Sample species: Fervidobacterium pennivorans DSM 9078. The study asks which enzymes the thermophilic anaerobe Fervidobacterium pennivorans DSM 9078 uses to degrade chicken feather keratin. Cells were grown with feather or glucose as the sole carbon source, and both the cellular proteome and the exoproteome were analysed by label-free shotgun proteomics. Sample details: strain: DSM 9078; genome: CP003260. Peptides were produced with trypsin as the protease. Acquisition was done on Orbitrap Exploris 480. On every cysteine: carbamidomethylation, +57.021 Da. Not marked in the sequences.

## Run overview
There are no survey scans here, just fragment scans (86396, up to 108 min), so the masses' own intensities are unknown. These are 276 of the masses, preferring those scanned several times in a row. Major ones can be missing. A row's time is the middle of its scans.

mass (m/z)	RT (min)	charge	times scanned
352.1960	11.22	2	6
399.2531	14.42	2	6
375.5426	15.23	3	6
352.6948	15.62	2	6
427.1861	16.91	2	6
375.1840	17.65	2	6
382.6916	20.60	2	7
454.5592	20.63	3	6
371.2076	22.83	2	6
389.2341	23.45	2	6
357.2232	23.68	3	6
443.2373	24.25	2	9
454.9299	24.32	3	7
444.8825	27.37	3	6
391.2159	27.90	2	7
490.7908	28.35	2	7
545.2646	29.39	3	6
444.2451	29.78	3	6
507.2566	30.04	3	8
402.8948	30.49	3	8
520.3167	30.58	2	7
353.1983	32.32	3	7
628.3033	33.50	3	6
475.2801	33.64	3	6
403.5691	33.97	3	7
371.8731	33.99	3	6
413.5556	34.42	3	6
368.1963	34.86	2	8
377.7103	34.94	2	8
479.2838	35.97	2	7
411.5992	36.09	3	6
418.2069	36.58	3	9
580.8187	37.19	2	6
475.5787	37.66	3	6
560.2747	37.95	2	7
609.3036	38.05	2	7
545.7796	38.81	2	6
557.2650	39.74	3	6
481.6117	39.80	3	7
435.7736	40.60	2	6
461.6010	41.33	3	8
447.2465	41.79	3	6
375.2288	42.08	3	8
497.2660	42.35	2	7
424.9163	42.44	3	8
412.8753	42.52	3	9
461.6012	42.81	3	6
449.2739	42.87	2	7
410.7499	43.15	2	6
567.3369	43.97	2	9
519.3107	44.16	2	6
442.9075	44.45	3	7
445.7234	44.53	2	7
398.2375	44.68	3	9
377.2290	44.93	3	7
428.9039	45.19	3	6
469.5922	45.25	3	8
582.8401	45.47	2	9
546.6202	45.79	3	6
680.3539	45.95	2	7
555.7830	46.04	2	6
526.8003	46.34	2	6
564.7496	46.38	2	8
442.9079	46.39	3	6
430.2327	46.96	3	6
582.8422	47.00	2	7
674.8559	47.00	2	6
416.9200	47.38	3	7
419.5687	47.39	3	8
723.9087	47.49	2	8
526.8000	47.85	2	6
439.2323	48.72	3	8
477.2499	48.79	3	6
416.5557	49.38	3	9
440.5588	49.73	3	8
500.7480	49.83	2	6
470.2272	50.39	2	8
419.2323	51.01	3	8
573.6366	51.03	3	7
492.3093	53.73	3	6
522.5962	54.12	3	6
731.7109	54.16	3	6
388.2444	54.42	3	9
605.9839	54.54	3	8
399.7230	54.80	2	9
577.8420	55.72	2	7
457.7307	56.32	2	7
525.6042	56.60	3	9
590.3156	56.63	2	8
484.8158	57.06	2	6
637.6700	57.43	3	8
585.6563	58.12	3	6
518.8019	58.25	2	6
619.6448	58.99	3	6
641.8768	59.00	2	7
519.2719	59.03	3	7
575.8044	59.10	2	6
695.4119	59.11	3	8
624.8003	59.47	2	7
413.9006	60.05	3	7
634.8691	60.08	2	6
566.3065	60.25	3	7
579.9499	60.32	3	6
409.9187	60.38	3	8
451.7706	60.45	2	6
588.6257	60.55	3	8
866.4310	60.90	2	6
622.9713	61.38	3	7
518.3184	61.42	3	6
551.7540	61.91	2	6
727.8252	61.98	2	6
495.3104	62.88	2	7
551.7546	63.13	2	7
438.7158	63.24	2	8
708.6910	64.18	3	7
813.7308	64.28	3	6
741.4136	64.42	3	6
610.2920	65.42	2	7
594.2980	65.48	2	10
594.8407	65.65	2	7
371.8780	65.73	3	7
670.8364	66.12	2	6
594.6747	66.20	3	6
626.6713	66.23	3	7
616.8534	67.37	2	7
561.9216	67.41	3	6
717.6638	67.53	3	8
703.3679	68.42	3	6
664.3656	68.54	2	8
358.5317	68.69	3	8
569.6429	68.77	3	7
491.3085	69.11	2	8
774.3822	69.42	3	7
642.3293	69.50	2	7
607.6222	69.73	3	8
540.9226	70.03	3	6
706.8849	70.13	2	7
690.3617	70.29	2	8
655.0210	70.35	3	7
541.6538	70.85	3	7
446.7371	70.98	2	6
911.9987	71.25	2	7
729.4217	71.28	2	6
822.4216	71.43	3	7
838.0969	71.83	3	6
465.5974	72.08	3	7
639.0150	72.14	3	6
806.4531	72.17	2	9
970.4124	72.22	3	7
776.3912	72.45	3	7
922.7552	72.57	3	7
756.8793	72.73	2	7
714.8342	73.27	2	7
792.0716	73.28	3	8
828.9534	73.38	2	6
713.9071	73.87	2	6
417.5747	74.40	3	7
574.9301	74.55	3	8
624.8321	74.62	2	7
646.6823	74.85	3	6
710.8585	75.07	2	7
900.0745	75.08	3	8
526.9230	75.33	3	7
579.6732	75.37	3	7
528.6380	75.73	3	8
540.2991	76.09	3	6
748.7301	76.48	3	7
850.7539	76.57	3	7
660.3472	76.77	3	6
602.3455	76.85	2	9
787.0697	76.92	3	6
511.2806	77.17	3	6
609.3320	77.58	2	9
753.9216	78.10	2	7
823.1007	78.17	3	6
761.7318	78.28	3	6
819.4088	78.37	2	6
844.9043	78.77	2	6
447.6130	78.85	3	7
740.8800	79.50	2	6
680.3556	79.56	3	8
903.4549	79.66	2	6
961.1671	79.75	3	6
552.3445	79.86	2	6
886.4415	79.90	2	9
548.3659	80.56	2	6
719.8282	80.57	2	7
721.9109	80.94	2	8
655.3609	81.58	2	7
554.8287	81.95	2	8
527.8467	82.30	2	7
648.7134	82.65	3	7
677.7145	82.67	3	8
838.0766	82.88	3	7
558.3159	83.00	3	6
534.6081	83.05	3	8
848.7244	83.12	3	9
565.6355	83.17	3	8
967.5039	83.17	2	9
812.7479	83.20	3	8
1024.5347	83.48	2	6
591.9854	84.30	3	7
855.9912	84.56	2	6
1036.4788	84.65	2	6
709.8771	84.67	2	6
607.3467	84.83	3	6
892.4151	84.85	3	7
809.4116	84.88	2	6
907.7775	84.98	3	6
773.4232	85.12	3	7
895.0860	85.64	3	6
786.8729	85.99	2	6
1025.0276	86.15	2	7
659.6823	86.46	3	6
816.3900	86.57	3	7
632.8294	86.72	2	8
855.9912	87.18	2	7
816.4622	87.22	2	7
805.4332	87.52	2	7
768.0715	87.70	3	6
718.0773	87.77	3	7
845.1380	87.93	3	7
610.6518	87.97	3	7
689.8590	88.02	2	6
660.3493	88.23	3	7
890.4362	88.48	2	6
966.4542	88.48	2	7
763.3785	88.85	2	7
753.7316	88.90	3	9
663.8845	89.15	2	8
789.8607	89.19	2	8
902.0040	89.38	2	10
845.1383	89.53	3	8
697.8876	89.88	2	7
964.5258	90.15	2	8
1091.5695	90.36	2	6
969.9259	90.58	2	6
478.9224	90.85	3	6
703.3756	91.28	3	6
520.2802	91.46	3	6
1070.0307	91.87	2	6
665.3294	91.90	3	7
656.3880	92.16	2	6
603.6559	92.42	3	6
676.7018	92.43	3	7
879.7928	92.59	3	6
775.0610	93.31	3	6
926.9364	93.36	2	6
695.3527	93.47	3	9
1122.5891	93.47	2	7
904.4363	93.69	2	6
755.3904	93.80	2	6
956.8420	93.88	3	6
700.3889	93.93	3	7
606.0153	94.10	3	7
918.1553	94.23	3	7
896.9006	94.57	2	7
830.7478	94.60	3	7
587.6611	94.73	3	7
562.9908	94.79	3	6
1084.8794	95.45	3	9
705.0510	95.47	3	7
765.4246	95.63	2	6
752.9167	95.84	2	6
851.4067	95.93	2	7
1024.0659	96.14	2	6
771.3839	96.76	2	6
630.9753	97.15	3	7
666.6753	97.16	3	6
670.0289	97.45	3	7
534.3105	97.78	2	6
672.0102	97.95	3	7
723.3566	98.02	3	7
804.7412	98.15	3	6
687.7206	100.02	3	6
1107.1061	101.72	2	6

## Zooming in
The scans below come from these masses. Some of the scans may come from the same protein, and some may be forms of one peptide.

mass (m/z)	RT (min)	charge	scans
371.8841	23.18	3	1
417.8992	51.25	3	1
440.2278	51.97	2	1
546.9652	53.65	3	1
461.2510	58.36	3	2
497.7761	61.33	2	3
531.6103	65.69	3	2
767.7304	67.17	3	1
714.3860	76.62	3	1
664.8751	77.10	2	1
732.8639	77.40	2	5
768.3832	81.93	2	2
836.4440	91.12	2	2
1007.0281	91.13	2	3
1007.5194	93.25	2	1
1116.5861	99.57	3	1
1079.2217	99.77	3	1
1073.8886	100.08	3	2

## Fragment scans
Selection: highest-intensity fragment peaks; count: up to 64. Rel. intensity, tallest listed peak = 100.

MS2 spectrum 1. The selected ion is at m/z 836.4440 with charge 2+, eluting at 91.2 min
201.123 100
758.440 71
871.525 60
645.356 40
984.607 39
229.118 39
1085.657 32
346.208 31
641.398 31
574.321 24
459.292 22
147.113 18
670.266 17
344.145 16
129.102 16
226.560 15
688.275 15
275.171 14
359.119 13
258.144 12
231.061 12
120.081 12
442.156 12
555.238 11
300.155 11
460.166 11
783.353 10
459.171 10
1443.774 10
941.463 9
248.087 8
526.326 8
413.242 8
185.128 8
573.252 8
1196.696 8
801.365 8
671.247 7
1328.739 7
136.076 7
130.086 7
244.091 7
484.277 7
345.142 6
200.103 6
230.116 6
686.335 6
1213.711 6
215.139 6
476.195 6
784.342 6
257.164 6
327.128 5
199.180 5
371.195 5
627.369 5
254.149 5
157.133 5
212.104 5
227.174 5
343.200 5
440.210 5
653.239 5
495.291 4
Identified fragments:
mz,ion
147.113,y1
275.171,y2
346.208,y3
459.292,y4
574.321,y5
645.356,y6
758.440,y7
871.525,y8
984.607,y9
1085.657,y10
1213.711,y11
1328.739,y12
1443.774,y13
229.118,b2
344.145,b3
459.171,b4
688.275,b6
801.365,b7
129.102,y1-H2O
130.086,y1-NH3
258.144,y2-NH3
1196.696,y11-NH3
670.266,b6-H2O
671.247,b6-NH3
783.353,b7-H2O
784.342,b7-NH3
201.123,a2
157.133,internal-LA-CO
185.128,internal-LA
199.180,internal-LI-CO
200.103,internal-AQ
215.139,internal-TL
227.174,internal-LI
231.061,internal-DD
244.091,internal-DQ
300.155,internal-LAD
327.128,internal-DQT-H2O
343.200,internal-QTL
345.142,internal-DQT
359.119,internal-DDQ
371.195,internal-ADIA
413.242,internal-ILAD
460.166,internal-DDQT
Likeliest peptide: DIDDQTLILADIAQK
Assignment confidence: almost certain

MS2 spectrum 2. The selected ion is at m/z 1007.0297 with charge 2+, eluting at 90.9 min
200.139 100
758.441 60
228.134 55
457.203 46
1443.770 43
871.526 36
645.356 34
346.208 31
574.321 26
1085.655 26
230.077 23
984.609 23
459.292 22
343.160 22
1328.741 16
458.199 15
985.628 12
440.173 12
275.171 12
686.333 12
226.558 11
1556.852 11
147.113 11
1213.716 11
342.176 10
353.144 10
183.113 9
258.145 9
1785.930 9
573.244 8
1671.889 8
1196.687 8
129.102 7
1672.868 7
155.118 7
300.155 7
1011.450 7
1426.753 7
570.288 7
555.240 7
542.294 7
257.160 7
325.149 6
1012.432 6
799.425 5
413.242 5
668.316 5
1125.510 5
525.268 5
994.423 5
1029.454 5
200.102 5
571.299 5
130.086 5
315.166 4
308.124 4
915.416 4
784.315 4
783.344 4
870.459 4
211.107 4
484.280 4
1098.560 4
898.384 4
Against scan 1, the neutral mass is about 341.17 Da heavier. Recurring here: that scan's y6, y7, y8, y9, y10, y11, y12 and y13. Moved by the same mass: scan 1's b2 to 570.288 (b5 here), b6 to 1029.454 (b9 here).
Identified fragments:
mz,ion
147.113,y1
275.171,y2
346.208,y3
459.292,y4
574.321,y5
645.356,y6
758.441,y7
871.526,y8
984.609,y9
1085.655,y10
1213.716,y11
1328.741,y12
1443.770,y13
1556.852,y14
1671.889,y15
1785.930,y16
228.134,b2
342.176,b3
457.203,b4
570.288,b5
1029.454,b9
129.102,y1-H2O
130.086,y1-NH3
257.160,y2-H2O
258.145,y2-NH3
1196.687,y11-NH3
1426.753,y13-NH3
211.107,b2-NH3
325.149,b3-NH3
440.173,b4-NH3
1125.510,b10-NH3
200.139,a2
542.294,a5
200.102,internal-AQ
230.077,internal-ND
300.155,internal-LAD
343.160,internal-IND
413.242,internal-ILAD
Likeliest peptide: NINDIDDQTLILADIAQK
Assignment confidence: almost certain

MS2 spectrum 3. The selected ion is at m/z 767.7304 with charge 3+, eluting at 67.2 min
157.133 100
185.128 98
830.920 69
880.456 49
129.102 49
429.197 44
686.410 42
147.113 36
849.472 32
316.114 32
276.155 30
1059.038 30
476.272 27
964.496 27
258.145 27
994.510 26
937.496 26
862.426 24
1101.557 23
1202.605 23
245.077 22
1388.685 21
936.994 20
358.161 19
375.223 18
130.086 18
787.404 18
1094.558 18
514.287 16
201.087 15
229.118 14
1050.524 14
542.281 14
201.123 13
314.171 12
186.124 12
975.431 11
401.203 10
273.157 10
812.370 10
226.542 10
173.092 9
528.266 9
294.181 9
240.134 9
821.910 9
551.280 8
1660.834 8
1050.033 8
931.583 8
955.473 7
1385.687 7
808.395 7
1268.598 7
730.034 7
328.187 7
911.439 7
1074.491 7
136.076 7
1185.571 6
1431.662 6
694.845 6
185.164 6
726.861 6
Identified fragments:
mz,ion
147.113,y1
276.155,y2
375.223,y3
476.272,y4
686.410,y6
849.472,y7
964.496,y8
1101.557,y9
551.280,y9++
1202.605,y10
1388.685,y11
694.845,y11++
787.404,y13++
1660.834,y14
830.920,y14++
880.456,y15++
936.994,y16++
994.510,y17++
1059.038,y18++
1094.558,y19++
730.034,y19+++
185.128,b2
314.171,b3
429.197,b4
542.281,b5
726.861,b13++
808.395,b14++
129.102,y1-H2O
130.086,y1-NH3
258.145,y2-H2O
1185.571,y10-NH3
821.910,y14-H2O++
1050.033,y18-H2O++
1050.524,y18-NH3++
955.473,b17-NH3++
157.133,a2
401.203,a4
514.287,a5
173.092,internal-AE-CO
186.124,internal-GK
201.087,internal-AE
201.123,internal-TV
229.118,internal-DL
245.077,internal-ED
273.157,internal-SGK
316.114,internal-AED
328.187,internal-DLV
358.161,internal-EDL
136.076,imm Y
937.496,y16++ iso1
Likeliest peptide: LAEDLVSGKWTHDYPITVEK
Assignment confidence: about even
Not ruled out: IAEDLVSGKWTHDYPITVEK [about even]
The I/L forms fit the peaks equally well.

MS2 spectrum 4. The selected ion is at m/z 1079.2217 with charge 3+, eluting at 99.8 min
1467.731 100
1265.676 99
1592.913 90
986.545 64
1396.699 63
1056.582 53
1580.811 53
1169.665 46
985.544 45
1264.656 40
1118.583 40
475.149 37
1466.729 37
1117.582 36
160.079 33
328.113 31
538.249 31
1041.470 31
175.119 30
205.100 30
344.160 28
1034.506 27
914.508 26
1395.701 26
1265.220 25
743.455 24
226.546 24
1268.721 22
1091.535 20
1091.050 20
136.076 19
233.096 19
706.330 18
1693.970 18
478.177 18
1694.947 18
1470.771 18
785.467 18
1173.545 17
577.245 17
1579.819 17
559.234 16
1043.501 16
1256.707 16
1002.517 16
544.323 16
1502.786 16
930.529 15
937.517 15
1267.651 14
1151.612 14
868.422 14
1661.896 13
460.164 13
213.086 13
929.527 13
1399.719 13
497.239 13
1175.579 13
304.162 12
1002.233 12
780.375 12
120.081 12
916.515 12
Identified fragments:
mz,ion
175.119,y1
544.323,y5
785.467,y7
914.508,y8
985.544,y9
1056.582,y10
1169.665,y11
1268.721,y12
1592.913,y16
1693.970,y17
1265.220,y24++
233.096,b2
1256.707,y24-NH3++
205.100,a2
328.113,internal-PDD
475.149,internal-PDDM(+15.99)
120.081,imm F
Likeliest peptide: MTPDDM(+15.99)PIDFIIHTPGGLVLAAEQIANALR
Assignment confidence: highly likely

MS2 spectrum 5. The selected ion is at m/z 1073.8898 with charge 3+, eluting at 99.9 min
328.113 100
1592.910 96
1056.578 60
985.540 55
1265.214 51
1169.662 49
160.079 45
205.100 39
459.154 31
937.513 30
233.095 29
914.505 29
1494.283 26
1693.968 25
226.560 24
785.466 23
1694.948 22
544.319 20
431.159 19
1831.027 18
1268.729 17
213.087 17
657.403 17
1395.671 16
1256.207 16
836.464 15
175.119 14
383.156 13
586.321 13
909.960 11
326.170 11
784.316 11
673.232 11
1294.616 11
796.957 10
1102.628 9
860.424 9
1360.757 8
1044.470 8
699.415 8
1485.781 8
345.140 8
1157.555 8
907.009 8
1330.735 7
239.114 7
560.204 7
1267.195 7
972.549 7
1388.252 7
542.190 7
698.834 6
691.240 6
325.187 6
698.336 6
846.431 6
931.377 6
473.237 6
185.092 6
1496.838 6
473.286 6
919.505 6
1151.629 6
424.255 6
Against scan 4, the neutral mass is about 16.00 Da lighter. Shared peaks include that scan's y8, y9, y10, y11, y12, y16, y17 and y24++.
Identified fragments:
mz,ion
175.119,y1
473.286,y4
544.319,y5
657.403,y6
785.466,y7
914.505,y8
985.540,y9
1056.578,y10
1169.662,y11
1268.729,y12
1592.910,y16
796.957,y16++
1693.968,y17
1831.027,y18
972.549,y19++
1102.628,y21++
1265.214,y24++
1330.735,y25++
1388.252,y26++
1494.283,y28++
233.095,b2
560.204,b5
691.240,b6
907.009,y18-H2O++
1151.629,y22-NH3++
1256.207,y24-H2O++
1485.781,y28-NH3++
542.190,b5-H2O
673.232,b6-H2O
205.100,a2
185.092,internal-PD-CO
213.087,internal-PD
239.114,internal-HT
325.187,internal-PGGL
326.170,internal-PID
328.113,internal-PDD
424.255,internal-PGGLV
459.154,internal-PDDM
473.237,internal-PIDF
586.321,internal-PIDFI
Likeliest peptide: MTPDDMPIDFIIHTPGGLVLAAEQIANALR
Assignment confidence: almost certain

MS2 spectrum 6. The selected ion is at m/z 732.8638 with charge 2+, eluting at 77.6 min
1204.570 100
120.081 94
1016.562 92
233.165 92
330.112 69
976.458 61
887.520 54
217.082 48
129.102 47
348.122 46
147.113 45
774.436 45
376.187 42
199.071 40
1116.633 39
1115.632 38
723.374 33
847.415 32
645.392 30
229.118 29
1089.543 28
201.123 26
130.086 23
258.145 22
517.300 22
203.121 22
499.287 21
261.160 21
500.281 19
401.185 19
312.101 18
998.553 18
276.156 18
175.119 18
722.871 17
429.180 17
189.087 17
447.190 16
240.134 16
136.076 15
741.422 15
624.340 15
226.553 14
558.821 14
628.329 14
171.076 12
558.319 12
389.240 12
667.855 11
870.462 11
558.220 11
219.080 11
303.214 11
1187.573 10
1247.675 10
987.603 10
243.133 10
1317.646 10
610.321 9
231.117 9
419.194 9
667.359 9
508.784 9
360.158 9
Identified fragments:
mz,ion
175.119,y1
847.415,y7
976.458,y8
1089.543,y9
1204.570,y10
1317.646,y11
261.160,b2
376.187,b3
499.287,y4-NH3
628.329,y5-NH3
233.165,a2
120.081,imm F
Likeliest peptide: FIDIEDSEEVLR
Assignment confidence: almost certain

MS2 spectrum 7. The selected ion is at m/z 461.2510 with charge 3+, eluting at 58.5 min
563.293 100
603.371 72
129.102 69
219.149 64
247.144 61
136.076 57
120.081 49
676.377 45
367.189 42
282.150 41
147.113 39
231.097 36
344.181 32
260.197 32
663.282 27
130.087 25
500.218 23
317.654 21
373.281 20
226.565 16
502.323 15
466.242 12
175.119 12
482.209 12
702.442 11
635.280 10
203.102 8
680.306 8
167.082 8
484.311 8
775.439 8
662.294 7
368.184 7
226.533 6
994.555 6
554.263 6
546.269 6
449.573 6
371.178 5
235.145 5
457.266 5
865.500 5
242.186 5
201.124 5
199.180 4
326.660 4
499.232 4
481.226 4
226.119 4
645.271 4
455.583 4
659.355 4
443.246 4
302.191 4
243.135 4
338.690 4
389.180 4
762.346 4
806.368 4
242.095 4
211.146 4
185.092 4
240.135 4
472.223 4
Identified fragments:
mz,ion
147.113,y1
260.197,y2
373.281,y3
502.323,y4
603.371,y5
302.191,y5++
702.442,y6
865.500,y7
994.555,y8
680.306,b5
129.102,y1-H2O
130.087,y1-NH3
242.186,y2-H2O
484.311,y4-H2O
242.095,b2-H2O
371.178,b3-NH3
499.232,b4-H2O
500.218,b4-NH3
662.294,b5-H2O
663.282,b5-NH3
762.346,b6-NH3
344.181,internal-TEL
457.266,internal-TELL
136.076,imm Y
Likeliest peptide: QMKEYVTELLK
Assignment confidence: almost certain

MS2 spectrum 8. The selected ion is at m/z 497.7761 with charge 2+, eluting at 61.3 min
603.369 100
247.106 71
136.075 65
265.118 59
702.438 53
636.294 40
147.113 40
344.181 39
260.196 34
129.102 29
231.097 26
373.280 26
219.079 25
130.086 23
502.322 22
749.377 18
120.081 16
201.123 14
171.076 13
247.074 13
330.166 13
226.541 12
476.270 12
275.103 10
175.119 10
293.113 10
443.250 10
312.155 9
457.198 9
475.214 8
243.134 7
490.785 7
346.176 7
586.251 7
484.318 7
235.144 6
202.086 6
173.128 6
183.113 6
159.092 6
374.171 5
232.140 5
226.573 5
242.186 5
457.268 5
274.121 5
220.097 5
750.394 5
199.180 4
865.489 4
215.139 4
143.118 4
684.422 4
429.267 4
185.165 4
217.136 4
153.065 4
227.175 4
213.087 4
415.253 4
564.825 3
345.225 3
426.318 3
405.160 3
Against scan 7, the neutral mass is about 387.19 Da lighter. The peaks in common include that scan's y1, y2, y3, y4, y5 and y6. Shifted by that mass: that scan's b5 to 293.113 (b2 here).
Identified fragments:
mz,ion
147.113,y1
260.196,y2
373.280,y3
502.322,y4
603.369,y5
702.438,y6
293.113,b2
129.102,y1-H2O
130.086,y1-NH3
242.186,y2-H2O
684.422,y6-H2O
275.103,b2-H2O
374.171,b3-H2O
475.214,b4-H2O
265.118,a2
173.128,internal-VT-CO
183.113,internal-VT-H2O
199.180,internal-LL-CO
201.123,internal-VT
213.087,internal-TE-H2O
215.139,internal-EL-CO
227.175,internal-LL
231.097,internal-TE
243.134,internal-EL
312.155,internal-VTE-H2O
330.166,internal-VTE
344.181,internal-TEL
443.250,internal-VTEL
136.075,imm Y
Likeliest peptide: EYVTELLK
Assignment confidence: almost certain

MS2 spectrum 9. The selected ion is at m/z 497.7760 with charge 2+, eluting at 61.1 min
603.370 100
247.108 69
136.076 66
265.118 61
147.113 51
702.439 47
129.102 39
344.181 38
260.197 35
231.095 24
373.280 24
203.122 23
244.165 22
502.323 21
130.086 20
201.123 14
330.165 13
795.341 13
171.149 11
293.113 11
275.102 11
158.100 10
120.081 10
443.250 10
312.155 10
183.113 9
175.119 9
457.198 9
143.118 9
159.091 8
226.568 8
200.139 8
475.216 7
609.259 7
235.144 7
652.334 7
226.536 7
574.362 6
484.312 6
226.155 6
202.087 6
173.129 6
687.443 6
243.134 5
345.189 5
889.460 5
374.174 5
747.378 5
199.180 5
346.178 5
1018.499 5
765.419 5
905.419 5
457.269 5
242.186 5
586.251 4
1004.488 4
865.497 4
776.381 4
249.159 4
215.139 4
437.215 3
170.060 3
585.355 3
The same precursor as scan 8 and at about the same time. Shared peaks include that scan's b2, y1, y2, y3, y4, y5 and y6.
Identified fragments:
mz,ion
147.113,y1
260.197,y2
373.280,y3
502.323,y4
603.370,y5
702.439,y6
865.497,y7
293.113,b2
129.102,y1-H2O
130.086,y1-NH3
242.186,y2-H2O
484.312,y4-H2O
585.355,y5-H2O
275.102,b2-H2O
374.174,b3-H2O
475.216,b4-H2O
265.118,a2
173.129,internal-VT-CO
183.113,internal-VT-H2O
201.123,internal-VT
215.139,internal-EL-CO
231.095,internal-TE
243.134,internal-EL
312.155,internal-VTE-H2O
330.165,internal-VTE
344.181,internal-TEL
443.250,internal-VTEL
457.269,internal-TELL
136.076,imm Y
Likeliest peptide: EYVTELLK
Assignment confidence: almost certain

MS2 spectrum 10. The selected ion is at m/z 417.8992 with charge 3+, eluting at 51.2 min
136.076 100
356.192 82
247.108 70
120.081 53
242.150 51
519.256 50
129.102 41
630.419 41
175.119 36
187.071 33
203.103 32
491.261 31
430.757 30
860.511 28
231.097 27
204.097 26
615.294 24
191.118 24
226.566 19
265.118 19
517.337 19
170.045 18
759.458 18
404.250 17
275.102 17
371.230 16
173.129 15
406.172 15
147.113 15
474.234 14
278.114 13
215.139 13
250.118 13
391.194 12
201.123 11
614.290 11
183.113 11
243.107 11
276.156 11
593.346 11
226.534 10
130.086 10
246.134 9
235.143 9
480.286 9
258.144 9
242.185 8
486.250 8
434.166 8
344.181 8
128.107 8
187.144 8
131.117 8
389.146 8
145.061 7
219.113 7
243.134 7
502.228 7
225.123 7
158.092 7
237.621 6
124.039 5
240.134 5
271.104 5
Compared with scan 8, the neutral mass is about 257.14 Da heavier. Shared peaks include that scan's y1. Shifted by that mass: that scan's y2 to 517.337 (y4 here), y3 to 630.419 (y5 here), y4 to 759.458 (y6 here), y5 to 860.511 (y7 here).
Identified fragments:
mz,ion
147.113,y1
276.156,y2
404.250,y3
517.337,y4
630.419,y5
759.458,y6
860.511,y7
430.757,y7++
129.102,y1-H2O
130.086,y1-NH3
258.144,y2-H2O
371.230,y6-H2O++
275.102,b2-H2O
265.118,a2
344.181,internal-TEL
136.076,imm Y
Likeliest peptide: EYVTELLKEK
Assignment confidence: almost certain

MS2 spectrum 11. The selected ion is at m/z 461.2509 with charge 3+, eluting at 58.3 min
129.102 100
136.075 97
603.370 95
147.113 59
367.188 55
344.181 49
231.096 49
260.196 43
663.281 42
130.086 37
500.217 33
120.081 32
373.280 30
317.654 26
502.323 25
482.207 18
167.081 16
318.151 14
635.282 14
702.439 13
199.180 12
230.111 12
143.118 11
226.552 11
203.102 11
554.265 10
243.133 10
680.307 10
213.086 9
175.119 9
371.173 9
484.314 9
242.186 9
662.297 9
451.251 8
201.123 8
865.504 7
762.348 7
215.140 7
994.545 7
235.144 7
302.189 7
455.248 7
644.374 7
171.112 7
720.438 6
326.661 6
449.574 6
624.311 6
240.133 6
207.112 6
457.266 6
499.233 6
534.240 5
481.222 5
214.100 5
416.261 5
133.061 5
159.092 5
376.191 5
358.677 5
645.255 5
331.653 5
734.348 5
The same precursor as scan 7 and at about the same time. The peaks in common include that scan's y2, y3, y4, y5, y5++, y6, y7 and y8.
Identified fragments:
mz,ion
147.113,y1
260.196,y2
373.280,y3
502.323,y4
603.370,y5
302.189,y5++
702.439,y6
865.504,y7
994.545,y8
680.307,b5
129.102,y1-H2O
130.086,y1-NH3
242.186,y2-H2O
484.314,y4-H2O
371.173,b3-NH3
499.233,b4-H2O
500.217,b4-NH3
662.297,b5-H2O
663.281,b5-NH3
331.653,b5-H2O++
762.348,b6-NH3
455.248,precursor-H2O+++
201.123,internal-VT
203.102,internal-TE-CO
213.086,internal-TE-H2O
215.140,internal-EL-CO
231.096,internal-TE
243.133,internal-EL
344.181,internal-TEL
457.266,internal-TELL
136.075,imm Y
Likeliest peptide: QMKEYVTELLK
Assignment confidence: almost certain

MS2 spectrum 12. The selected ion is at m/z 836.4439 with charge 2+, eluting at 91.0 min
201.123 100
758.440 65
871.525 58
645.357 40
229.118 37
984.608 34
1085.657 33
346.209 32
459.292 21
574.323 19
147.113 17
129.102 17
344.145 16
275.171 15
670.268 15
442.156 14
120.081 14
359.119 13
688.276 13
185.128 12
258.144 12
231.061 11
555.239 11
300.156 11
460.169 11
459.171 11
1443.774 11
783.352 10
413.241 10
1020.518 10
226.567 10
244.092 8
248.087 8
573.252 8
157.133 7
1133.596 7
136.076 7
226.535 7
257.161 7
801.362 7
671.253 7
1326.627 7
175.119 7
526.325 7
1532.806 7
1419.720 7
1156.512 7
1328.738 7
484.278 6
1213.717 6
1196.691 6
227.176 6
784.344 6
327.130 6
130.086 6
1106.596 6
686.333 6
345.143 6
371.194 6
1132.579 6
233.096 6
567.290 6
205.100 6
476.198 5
Same precursor as scan 1 and at about the same time. Shared peaks include that scan's y6, y7, y8, y9, y10, y11, y12 and y13.
Identified fragments:
mz,ion
147.113,y1
275.171,y2
346.209,y3
459.292,y4
574.323,y5
645.357,y6
758.440,y7
871.525,y8
984.608,y9
1085.657,y10
1213.717,y11
1328.738,y12
1443.774,y13
229.118,b2
344.145,b3
459.171,b4
688.276,b6
801.362,b7
129.102,y1-H2O
130.086,y1-NH3
257.161,y2-H2O
258.144,y2-NH3
1196.691,y11-NH3
670.268,b6-H2O
671.253,b6-NH3
783.352,b7-H2O
201.123,a2
157.133,internal-LA-CO
185.128,internal-LA
227.176,internal-LI
231.061,internal-DD
244.092,internal-DQ
300.156,internal-LAD
327.130,internal-DQT-H2O
345.143,internal-DQT
359.119,internal-DDQ
371.194,internal-ADIA
413.241,internal-ILAD
460.169,internal-DDQT
Likeliest peptide: DIDDQTLILADIAQK
Assignment confidence: almost certain

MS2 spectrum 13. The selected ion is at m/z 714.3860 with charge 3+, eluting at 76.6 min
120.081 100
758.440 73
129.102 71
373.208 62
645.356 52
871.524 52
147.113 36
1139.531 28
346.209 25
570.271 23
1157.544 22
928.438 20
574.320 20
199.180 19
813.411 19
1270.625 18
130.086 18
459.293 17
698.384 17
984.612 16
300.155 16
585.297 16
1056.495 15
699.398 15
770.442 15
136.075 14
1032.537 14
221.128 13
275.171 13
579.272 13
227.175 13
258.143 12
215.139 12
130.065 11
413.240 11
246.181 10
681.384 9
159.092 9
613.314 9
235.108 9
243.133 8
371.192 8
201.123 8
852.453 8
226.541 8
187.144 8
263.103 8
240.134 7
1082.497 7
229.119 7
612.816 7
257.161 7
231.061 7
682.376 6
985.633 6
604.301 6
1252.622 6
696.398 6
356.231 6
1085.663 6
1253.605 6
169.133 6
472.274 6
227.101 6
Compared with scan 2, the neutral mass is about 128.09 Da heavier. The peaks in common include that scan's y3, y4, y5, y6, y7, y8, y9 and y10. Shifted by that mass: that scan's b2 to 356.231 (b3 here), b4 to 585.297 (b5 here), b5 to 698.384 (b6 here), b9 to 1157.544 (b10 here).
Identified fragments:
mz,ion
147.113,y1
275.171,y2
346.209,y3
459.293,y4
574.320,y5
645.356,y6
758.440,y7
871.524,y8
984.612,y9
1085.663,y10
356.231,b3
585.297,b5
698.384,b6
813.411,b7
928.438,b8
1056.495,b9
1157.544,b10
579.272,b10++
1270.625,b11
129.102,y1-H2O
130.086,y1-NH3
257.161,y2-H2O
258.143,y2-NH3
1139.531,b10-H2O
570.271,b10-H2O++
1252.622,b11-H2O
1253.605,b11-NH3
187.144,internal-TL-CO
199.180,internal-LI-CO
201.123,internal-DI-CO
215.139,internal-TL
227.175,internal-LI
229.119,internal-DI
231.061,internal-DD
300.155,internal-LAD
371.192,internal-ADIA
413.240,internal-ILAD
Likeliest peptide: KNINDIDDQTLILADIAQK
Assignment confidence: almost certain

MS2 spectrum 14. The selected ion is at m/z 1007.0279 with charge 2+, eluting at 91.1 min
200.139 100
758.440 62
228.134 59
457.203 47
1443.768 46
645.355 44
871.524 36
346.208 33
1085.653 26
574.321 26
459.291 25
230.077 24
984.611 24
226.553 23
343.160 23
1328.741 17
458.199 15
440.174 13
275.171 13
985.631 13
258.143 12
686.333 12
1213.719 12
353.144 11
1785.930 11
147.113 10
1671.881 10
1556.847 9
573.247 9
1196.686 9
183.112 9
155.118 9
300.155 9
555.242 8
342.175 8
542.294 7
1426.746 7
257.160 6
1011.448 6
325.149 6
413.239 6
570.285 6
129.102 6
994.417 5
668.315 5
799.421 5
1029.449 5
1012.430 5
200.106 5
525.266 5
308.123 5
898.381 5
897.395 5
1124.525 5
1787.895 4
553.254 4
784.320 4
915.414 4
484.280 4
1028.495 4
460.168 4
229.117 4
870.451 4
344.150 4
The same precursor as scan 2 and at about the same time. Shared peaks include that scan's y9, y10, y11, y12, y13, y14, y15 and y16.
Identified fragments:
mz,ion
147.113,y1
275.171,y2
346.208,y3
459.291,y4
574.321,y5
645.355,y6
758.440,y7
871.524,y8
984.611,y9
1085.653,y10
1213.719,y11
1328.741,y12
1443.768,y13
1556.847,y14
1671.881,y15
1785.930,y16
228.134,b2
342.175,b3
457.203,b4
570.285,b5
1029.449,b9
129.102,y1-H2O
257.160,y2-H2O
258.143,y2-NH3
1196.686,y11-NH3
1426.746,y13-NH3
325.149,b3-NH3
440.174,b4-NH3
553.254,b5-NH3
1011.448,b9-H2O
1012.430,b9-NH3
1124.525,b10-H2O
200.139,a2
542.294,a5
229.117,internal-DI
230.077,internal-ND
300.155,internal-LAD
343.160,internal-IND
413.239,internal-ILAD
460.168,internal-DDQT
Likeliest peptide: NINDIDDQTLILADIAQK
Assignment confidence: almost certain

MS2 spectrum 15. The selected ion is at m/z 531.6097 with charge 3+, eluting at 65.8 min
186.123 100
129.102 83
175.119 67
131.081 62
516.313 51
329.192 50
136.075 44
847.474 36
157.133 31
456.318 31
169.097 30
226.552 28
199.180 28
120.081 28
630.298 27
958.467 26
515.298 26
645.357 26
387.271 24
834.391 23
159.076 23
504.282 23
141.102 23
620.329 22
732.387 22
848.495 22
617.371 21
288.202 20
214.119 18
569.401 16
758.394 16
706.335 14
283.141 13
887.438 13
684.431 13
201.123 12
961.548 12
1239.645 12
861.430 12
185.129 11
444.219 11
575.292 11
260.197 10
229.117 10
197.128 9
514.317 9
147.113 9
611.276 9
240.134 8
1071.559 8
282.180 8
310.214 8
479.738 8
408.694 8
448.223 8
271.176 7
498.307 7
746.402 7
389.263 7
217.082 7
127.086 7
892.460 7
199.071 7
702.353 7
Identified fragments:
mz,ion
175.119,y1
288.202,y2
387.271,y3
516.313,y4
645.357,y5
732.387,y6
504.282,b4
617.371,b5
746.402,b6
861.430,b7
271.176,y2-NH3
498.307,y4-H2O
186.123,b3-H2O++
120.081,imm F
Likeliest peptide: KFIDIEDSEEVLR
Assignment confidence: almost certain

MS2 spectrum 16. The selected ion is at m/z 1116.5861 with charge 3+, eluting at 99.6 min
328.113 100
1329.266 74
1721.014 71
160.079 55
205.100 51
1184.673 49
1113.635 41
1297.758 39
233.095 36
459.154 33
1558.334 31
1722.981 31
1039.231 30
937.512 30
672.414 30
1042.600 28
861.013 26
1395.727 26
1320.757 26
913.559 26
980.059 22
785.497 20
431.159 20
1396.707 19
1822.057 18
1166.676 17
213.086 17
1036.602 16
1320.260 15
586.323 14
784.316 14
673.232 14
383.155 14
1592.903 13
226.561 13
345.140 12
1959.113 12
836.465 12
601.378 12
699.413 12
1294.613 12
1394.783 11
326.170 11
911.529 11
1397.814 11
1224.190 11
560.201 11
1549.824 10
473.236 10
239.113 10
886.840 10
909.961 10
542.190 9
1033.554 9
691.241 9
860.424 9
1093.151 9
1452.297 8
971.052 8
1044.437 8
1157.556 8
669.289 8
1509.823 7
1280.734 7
Relative to scan 5, this peptide measures about 128.09 Da heavier. Recurring here: scan 5's b2, b5 and b6. Moved by the same mass: that scan's y4 to 601.378 (y5 here), y5 to 672.414 (y6 here), y6 to 785.497 (y7 here), y7 to 913.559 (y8 here), y8 to 1042.600 (y9 here).
Identified fragments:
mz,ion
601.378,y5
672.414,y6
785.497,y7
913.559,y8
1042.600,y9
1113.635,y10
1184.673,y11
1297.758,y12
1721.014,y17
861.013,y17++
1822.057,y18
911.529,y18++
1959.113,y19
980.059,y19++
1036.602,y20++
1093.151,y21++
1166.676,y22++
1224.190,y23++
1280.734,y24++
1329.266,y25++
1394.783,y26++
1452.297,y27++
1558.334,y29++
1039.231,y29+++
233.095,b2
560.201,b5
691.241,b6
971.052,y19-H2O++
1320.260,y25-H2O++
1320.757,y25-NH3++
1549.824,y29-NH3++
542.190,b5-H2O
673.232,b6-H2O
205.100,a2
213.086,internal-PD
239.113,internal-HT
326.170,internal-PID
328.113,internal-PDD
459.154,internal-PDDM
473.236,internal-PIDF
586.323,internal-PIDFI
669.289,internal-PDDMPI
Likeliest peptide: MTPDDMPIDFIIHTPGGLVLAAEQIANALRK
Assignment confidence: almost certain

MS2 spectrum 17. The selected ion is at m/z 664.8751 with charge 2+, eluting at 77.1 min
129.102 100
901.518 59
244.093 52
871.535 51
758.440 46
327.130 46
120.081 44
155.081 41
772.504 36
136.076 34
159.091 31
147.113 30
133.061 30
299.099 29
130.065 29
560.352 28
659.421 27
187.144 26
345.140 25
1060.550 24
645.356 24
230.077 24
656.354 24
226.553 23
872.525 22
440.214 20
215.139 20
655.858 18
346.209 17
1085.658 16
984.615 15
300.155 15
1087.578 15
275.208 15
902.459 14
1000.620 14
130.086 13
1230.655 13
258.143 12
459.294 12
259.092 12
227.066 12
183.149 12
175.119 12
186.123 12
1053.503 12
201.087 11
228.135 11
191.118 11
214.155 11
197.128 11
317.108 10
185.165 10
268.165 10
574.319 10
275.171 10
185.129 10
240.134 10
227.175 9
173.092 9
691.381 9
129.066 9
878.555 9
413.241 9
Against scan 12, this peptide measures about 343.14 Da lighter. Shared peaks include that scan's y2, y3, y4, y5, y6, y7, y9 and y10. Shifted by that mass: that scan's b6 to 345.140 (b3 here).
Identified fragments:
mz,ion
147.113,y1
275.171,y2
346.209,y3
459.294,y4
574.319,y5
645.356,y6
758.440,y7
984.615,y9
1085.658,y10
244.093,b2
345.140,b3
129.102,y1-H2O
130.086,y1-NH3
258.143,y2-NH3
227.066,b2-NH3
327.130,b3-H2O
440.214,b4-H2O
300.155,internal-LAD
413.241,internal-ILAD
Likeliest peptide: DQTLILADIAQK
Assignment confidence: almost certain

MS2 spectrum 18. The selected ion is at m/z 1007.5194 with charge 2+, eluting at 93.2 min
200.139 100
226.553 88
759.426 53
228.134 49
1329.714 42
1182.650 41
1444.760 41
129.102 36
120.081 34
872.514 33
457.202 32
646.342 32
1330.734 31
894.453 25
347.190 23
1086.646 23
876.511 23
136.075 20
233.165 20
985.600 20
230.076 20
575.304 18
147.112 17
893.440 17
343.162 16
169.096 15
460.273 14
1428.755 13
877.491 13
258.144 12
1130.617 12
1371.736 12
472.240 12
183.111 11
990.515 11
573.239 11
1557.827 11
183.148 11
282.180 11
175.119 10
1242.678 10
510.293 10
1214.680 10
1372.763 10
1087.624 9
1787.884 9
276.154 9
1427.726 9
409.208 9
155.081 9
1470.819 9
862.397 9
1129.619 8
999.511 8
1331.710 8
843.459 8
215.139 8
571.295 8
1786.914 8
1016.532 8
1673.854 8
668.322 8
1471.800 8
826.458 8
Against scan 2, this peptide measures about 0.98 Da heavier. Shared peaks include scan 2's b2, b4 and y1. Shifted by that mass: scan 2's y2 to 276.154, y3 to 347.190, y4 to 460.273, y5 to 575.304, y6 to 646.342.
Identified fragments:
mz,ion
147.112,y1
276.154,y2
347.190,y3
460.273,y4
575.304,y5
646.342,y6
759.426,y7
872.514,y8
985.600,y9
1086.646,y10
1214.680,y11
1329.714,y12
1444.760,y13
1557.827,y14
1786.914,y16
228.134,b2
457.202,b4
129.102,y1-H2O
258.144,y2-H2O
1427.726,y13-NH3
200.139,a2
215.139,internal-TL
230.076,internal-ND
343.162,internal-IND
Likeliest peptide: NINDIDDQTLILADIAQ(+0.98)K
Assignment confidence: almost certain

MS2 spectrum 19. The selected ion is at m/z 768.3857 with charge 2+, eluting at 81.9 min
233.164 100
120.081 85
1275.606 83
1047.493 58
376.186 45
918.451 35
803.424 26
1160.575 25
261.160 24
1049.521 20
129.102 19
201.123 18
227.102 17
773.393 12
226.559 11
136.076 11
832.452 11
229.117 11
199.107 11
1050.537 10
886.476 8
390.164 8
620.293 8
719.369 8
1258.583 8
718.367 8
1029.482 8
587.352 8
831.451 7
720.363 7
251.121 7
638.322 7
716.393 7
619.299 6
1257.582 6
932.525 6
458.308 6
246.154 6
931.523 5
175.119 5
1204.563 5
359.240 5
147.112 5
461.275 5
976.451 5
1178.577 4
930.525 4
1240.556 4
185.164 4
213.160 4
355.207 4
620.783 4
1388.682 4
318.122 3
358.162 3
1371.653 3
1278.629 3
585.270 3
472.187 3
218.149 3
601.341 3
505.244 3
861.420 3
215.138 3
Relative to scan 6, the neutral mass is about 71.04 Da heavier. Recurring here: that scan's b2 and b3. Moved by the same mass: scan 6's y7 to 918.451 (y8 here), y8 to 1047.493 (y9 here), y9 to 1160.575 (y10 here), y10 to 1275.606 (y11 here), y11 to 1388.682 (y12 here).
Identified fragments:
mz,ion
246.154,y2
359.240,y3
458.308,y4
587.352,y5
716.393,y6
803.424,y7
918.451,y8
1047.493,y9
1160.575,y10
1275.606,y11
1388.682,y12
261.160,b2
376.186,b3
1029.482,y9-H2O
1257.582,y11-H2O
1258.583,y11-NH3
1371.653,y12-NH3
233.164,a2
185.164,internal-VL-CO
201.123,internal-ID-CO
213.160,internal-VL
229.117,internal-ID
358.162,internal-DIE
120.081,imm F
Likeliest peptide: FIDIEDSEEVLRA
Assignment confidence: almost certain

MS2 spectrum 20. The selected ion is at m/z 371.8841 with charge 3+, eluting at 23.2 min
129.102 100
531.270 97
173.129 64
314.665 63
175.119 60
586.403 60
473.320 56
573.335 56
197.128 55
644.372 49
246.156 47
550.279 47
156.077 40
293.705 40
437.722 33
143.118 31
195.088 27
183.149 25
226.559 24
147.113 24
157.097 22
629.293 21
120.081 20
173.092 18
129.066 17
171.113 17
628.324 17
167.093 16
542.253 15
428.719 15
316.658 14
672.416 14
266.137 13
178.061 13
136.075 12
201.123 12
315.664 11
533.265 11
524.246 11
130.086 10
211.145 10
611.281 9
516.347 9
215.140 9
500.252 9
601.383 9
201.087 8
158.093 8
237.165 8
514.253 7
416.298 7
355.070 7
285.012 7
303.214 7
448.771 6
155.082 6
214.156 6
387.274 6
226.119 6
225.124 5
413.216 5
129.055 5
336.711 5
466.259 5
Identified fragments:
mz,ion
147.113,y1
303.214,y2
416.298,y3
601.383,y5
672.416,y6
336.711,y6++
201.087,b2
129.102,y1-H2O
130.086,y1-NH3
448.771,y8-NH3++
173.092,a2
Likeliest peptide: AEQIANALRK
Assignment confidence: more likely than not

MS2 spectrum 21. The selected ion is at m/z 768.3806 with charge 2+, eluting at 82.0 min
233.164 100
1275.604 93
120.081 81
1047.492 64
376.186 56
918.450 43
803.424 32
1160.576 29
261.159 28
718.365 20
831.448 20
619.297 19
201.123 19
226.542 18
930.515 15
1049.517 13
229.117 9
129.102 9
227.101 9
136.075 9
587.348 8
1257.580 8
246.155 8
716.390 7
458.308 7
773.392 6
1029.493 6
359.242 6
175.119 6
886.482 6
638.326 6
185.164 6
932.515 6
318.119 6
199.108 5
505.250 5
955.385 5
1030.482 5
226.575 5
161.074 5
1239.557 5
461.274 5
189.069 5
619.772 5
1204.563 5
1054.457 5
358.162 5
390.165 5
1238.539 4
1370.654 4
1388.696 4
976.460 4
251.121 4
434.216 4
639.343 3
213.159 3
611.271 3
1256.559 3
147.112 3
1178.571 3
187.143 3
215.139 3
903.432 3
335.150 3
Same precursor as scan 19 and at about the same time. The peaks in common include that scan's y5, y6, y7, y8, y9, y10, y11 and y12.
Identified fragments:
mz,ion
246.155,y2
359.242,y3
458.308,y4
587.348,y5
716.390,y6
803.424,y7
918.450,y8
1047.492,y9
1160.576,y10
1275.604,y11
1388.696,y12
261.159,b2
376.186,b3
233.164,a2
185.164,internal-VL-CO
201.123,internal-ID-CO
213.159,internal-VL
229.117,internal-ID
358.162,internal-DIE
120.081,imm F
Likeliest peptide: FIDIEDSEEVLRA
Assignment confidence: almost certain

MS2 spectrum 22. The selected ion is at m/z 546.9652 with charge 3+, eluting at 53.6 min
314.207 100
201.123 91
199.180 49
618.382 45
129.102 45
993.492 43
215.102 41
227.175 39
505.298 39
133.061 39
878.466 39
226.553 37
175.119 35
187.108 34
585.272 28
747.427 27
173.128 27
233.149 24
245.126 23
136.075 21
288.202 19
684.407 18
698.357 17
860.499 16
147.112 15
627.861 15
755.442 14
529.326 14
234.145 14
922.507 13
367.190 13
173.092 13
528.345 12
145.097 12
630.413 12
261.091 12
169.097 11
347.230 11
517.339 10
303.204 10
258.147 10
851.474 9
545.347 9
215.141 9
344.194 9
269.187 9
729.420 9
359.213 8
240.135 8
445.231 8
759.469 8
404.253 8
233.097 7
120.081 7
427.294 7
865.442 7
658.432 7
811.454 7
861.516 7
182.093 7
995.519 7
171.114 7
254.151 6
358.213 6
Relative to scan 7, this peptide measures about 257.14 Da heavier. The peaks in common include scan 7's y1. Shifted by that mass: that scan's y2 to 517.339 (y4 here), y3 to 630.413 (y5 here), y4 to 759.469 (y6 here), y5 to 860.499 (y7 here).
Identified fragments:
mz,ion
147.112,y1
404.253,y3
517.339,y4
630.413,y5
759.469,y6
860.499,y7
129.102,y1-H2O
258.147,y2-H2O
136.075,imm Y
Likeliest peptide: QMKEYVTELLKEK
Assignment confidence: highly likely
Looks chimeric with: VDMEIGTLSK (2+, m/z 546.78): b2 215.102, y2 234.145, y3 347.230, y5 505.298, y6 618.382, y7 747.427, y8 878.466, y9 993.492

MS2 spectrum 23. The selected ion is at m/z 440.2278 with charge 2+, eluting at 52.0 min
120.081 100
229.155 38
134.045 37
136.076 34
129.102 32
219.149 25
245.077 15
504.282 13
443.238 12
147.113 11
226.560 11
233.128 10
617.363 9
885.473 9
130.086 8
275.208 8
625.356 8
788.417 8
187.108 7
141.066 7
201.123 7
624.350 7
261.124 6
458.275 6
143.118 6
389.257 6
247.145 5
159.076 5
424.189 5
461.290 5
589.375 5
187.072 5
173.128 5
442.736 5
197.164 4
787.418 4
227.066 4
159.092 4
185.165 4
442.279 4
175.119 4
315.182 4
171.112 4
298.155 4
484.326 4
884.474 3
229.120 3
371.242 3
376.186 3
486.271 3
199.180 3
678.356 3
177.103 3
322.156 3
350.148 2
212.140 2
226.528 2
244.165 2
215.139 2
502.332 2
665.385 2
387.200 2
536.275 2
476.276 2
Identified fragments:
mz,ion
134.045,y1
389.257,b3
504.282,b4
617.363,b5
245.077,y2-H2O
371.242,b3-H2O
486.271,b4-H2O
589.375,a5
376.186,internal-FID
120.081,imm F
Likeliest peptide: KFIDIED
Assignment confidence: highly likely

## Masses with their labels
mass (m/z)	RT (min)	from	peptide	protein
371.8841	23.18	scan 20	AEQIANALRK (uncertain)	ClpP class periplasmic serine protease (H9UCM2), if the peptide is right
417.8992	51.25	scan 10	EYVTELLKEK	ClpP class periplasmic serine protease (H9UCM2)
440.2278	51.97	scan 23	KFIDIED	ClpP class periplasmic serine protease (H9UCM2)
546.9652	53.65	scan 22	QMKEYVTELLKEK	ClpP class periplasmic serine protease (H9UCM2)
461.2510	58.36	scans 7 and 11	QMKEYVTELLK	ClpP class periplasmic serine protease (H9UCM2)
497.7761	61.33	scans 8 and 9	EYVTELLK	ClpP class periplasmic serine protease (H9UCM2)
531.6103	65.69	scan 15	KFIDIEDSEEVLR	ClpP class periplasmic serine protease (H9UCM2)
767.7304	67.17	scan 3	LAEDLVSGKWTHDYPITVEK (I or L uncertain)	ClpP class periplasmic serine protease (H9UCM2)
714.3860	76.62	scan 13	KNINDIDDQTLILADIAQK	ClpP class periplasmic serine protease (H9UCM2)
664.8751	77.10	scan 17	DQTLILADIAQK	ClpP class periplasmic serine protease (H9UCM2)
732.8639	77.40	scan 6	FIDIEDSEEVLR	ClpP class periplasmic serine protease (H9UCM2)
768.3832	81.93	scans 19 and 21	FIDIEDSEEVLRA	ClpP class periplasmic serine protease (H9UCM2)
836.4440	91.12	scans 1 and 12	DIDDQTLILADIAQK	ClpP class periplasmic serine protease (H9UCM2)
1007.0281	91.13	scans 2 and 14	NINDIDDQTLILADIAQK	ClpP class periplasmic serine protease (H9UCM2)
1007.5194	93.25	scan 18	NINDIDDQTLILADIAQ(+0.98)K	ClpP class periplasmic serine protease (H9UCM2)
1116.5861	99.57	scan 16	MTPDDMPIDFIIHTPGGLVLAAEQIANALRK	ClpP class periplasmic serine protease (H9UCM2)
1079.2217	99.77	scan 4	MTPDDM(+15.99)PIDFIIHTPGGLVLAAEQIANALR	ClpP class periplasmic serine protease (H9UCM2)
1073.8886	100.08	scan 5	MTPDDMPIDFIIHTPGGLVLAAEQIANALR	ClpP class periplasmic serine protease (H9UCM2)

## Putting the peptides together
- Scans 1, 2, 3, 4, 5, 6, 7, 8, 9, 10, 11, 12, 13, 14, 15, 16, 17, 18, 19, 21, 22 and 23: 15 peptides of ClpP class periplasmic serine protease (Ferpe_1168, H9UCM2). These scans cover residues 68-81, 84-114, 171-189, 193-205 and 213-232 of its 275 residues. Scan 20 may belong here too.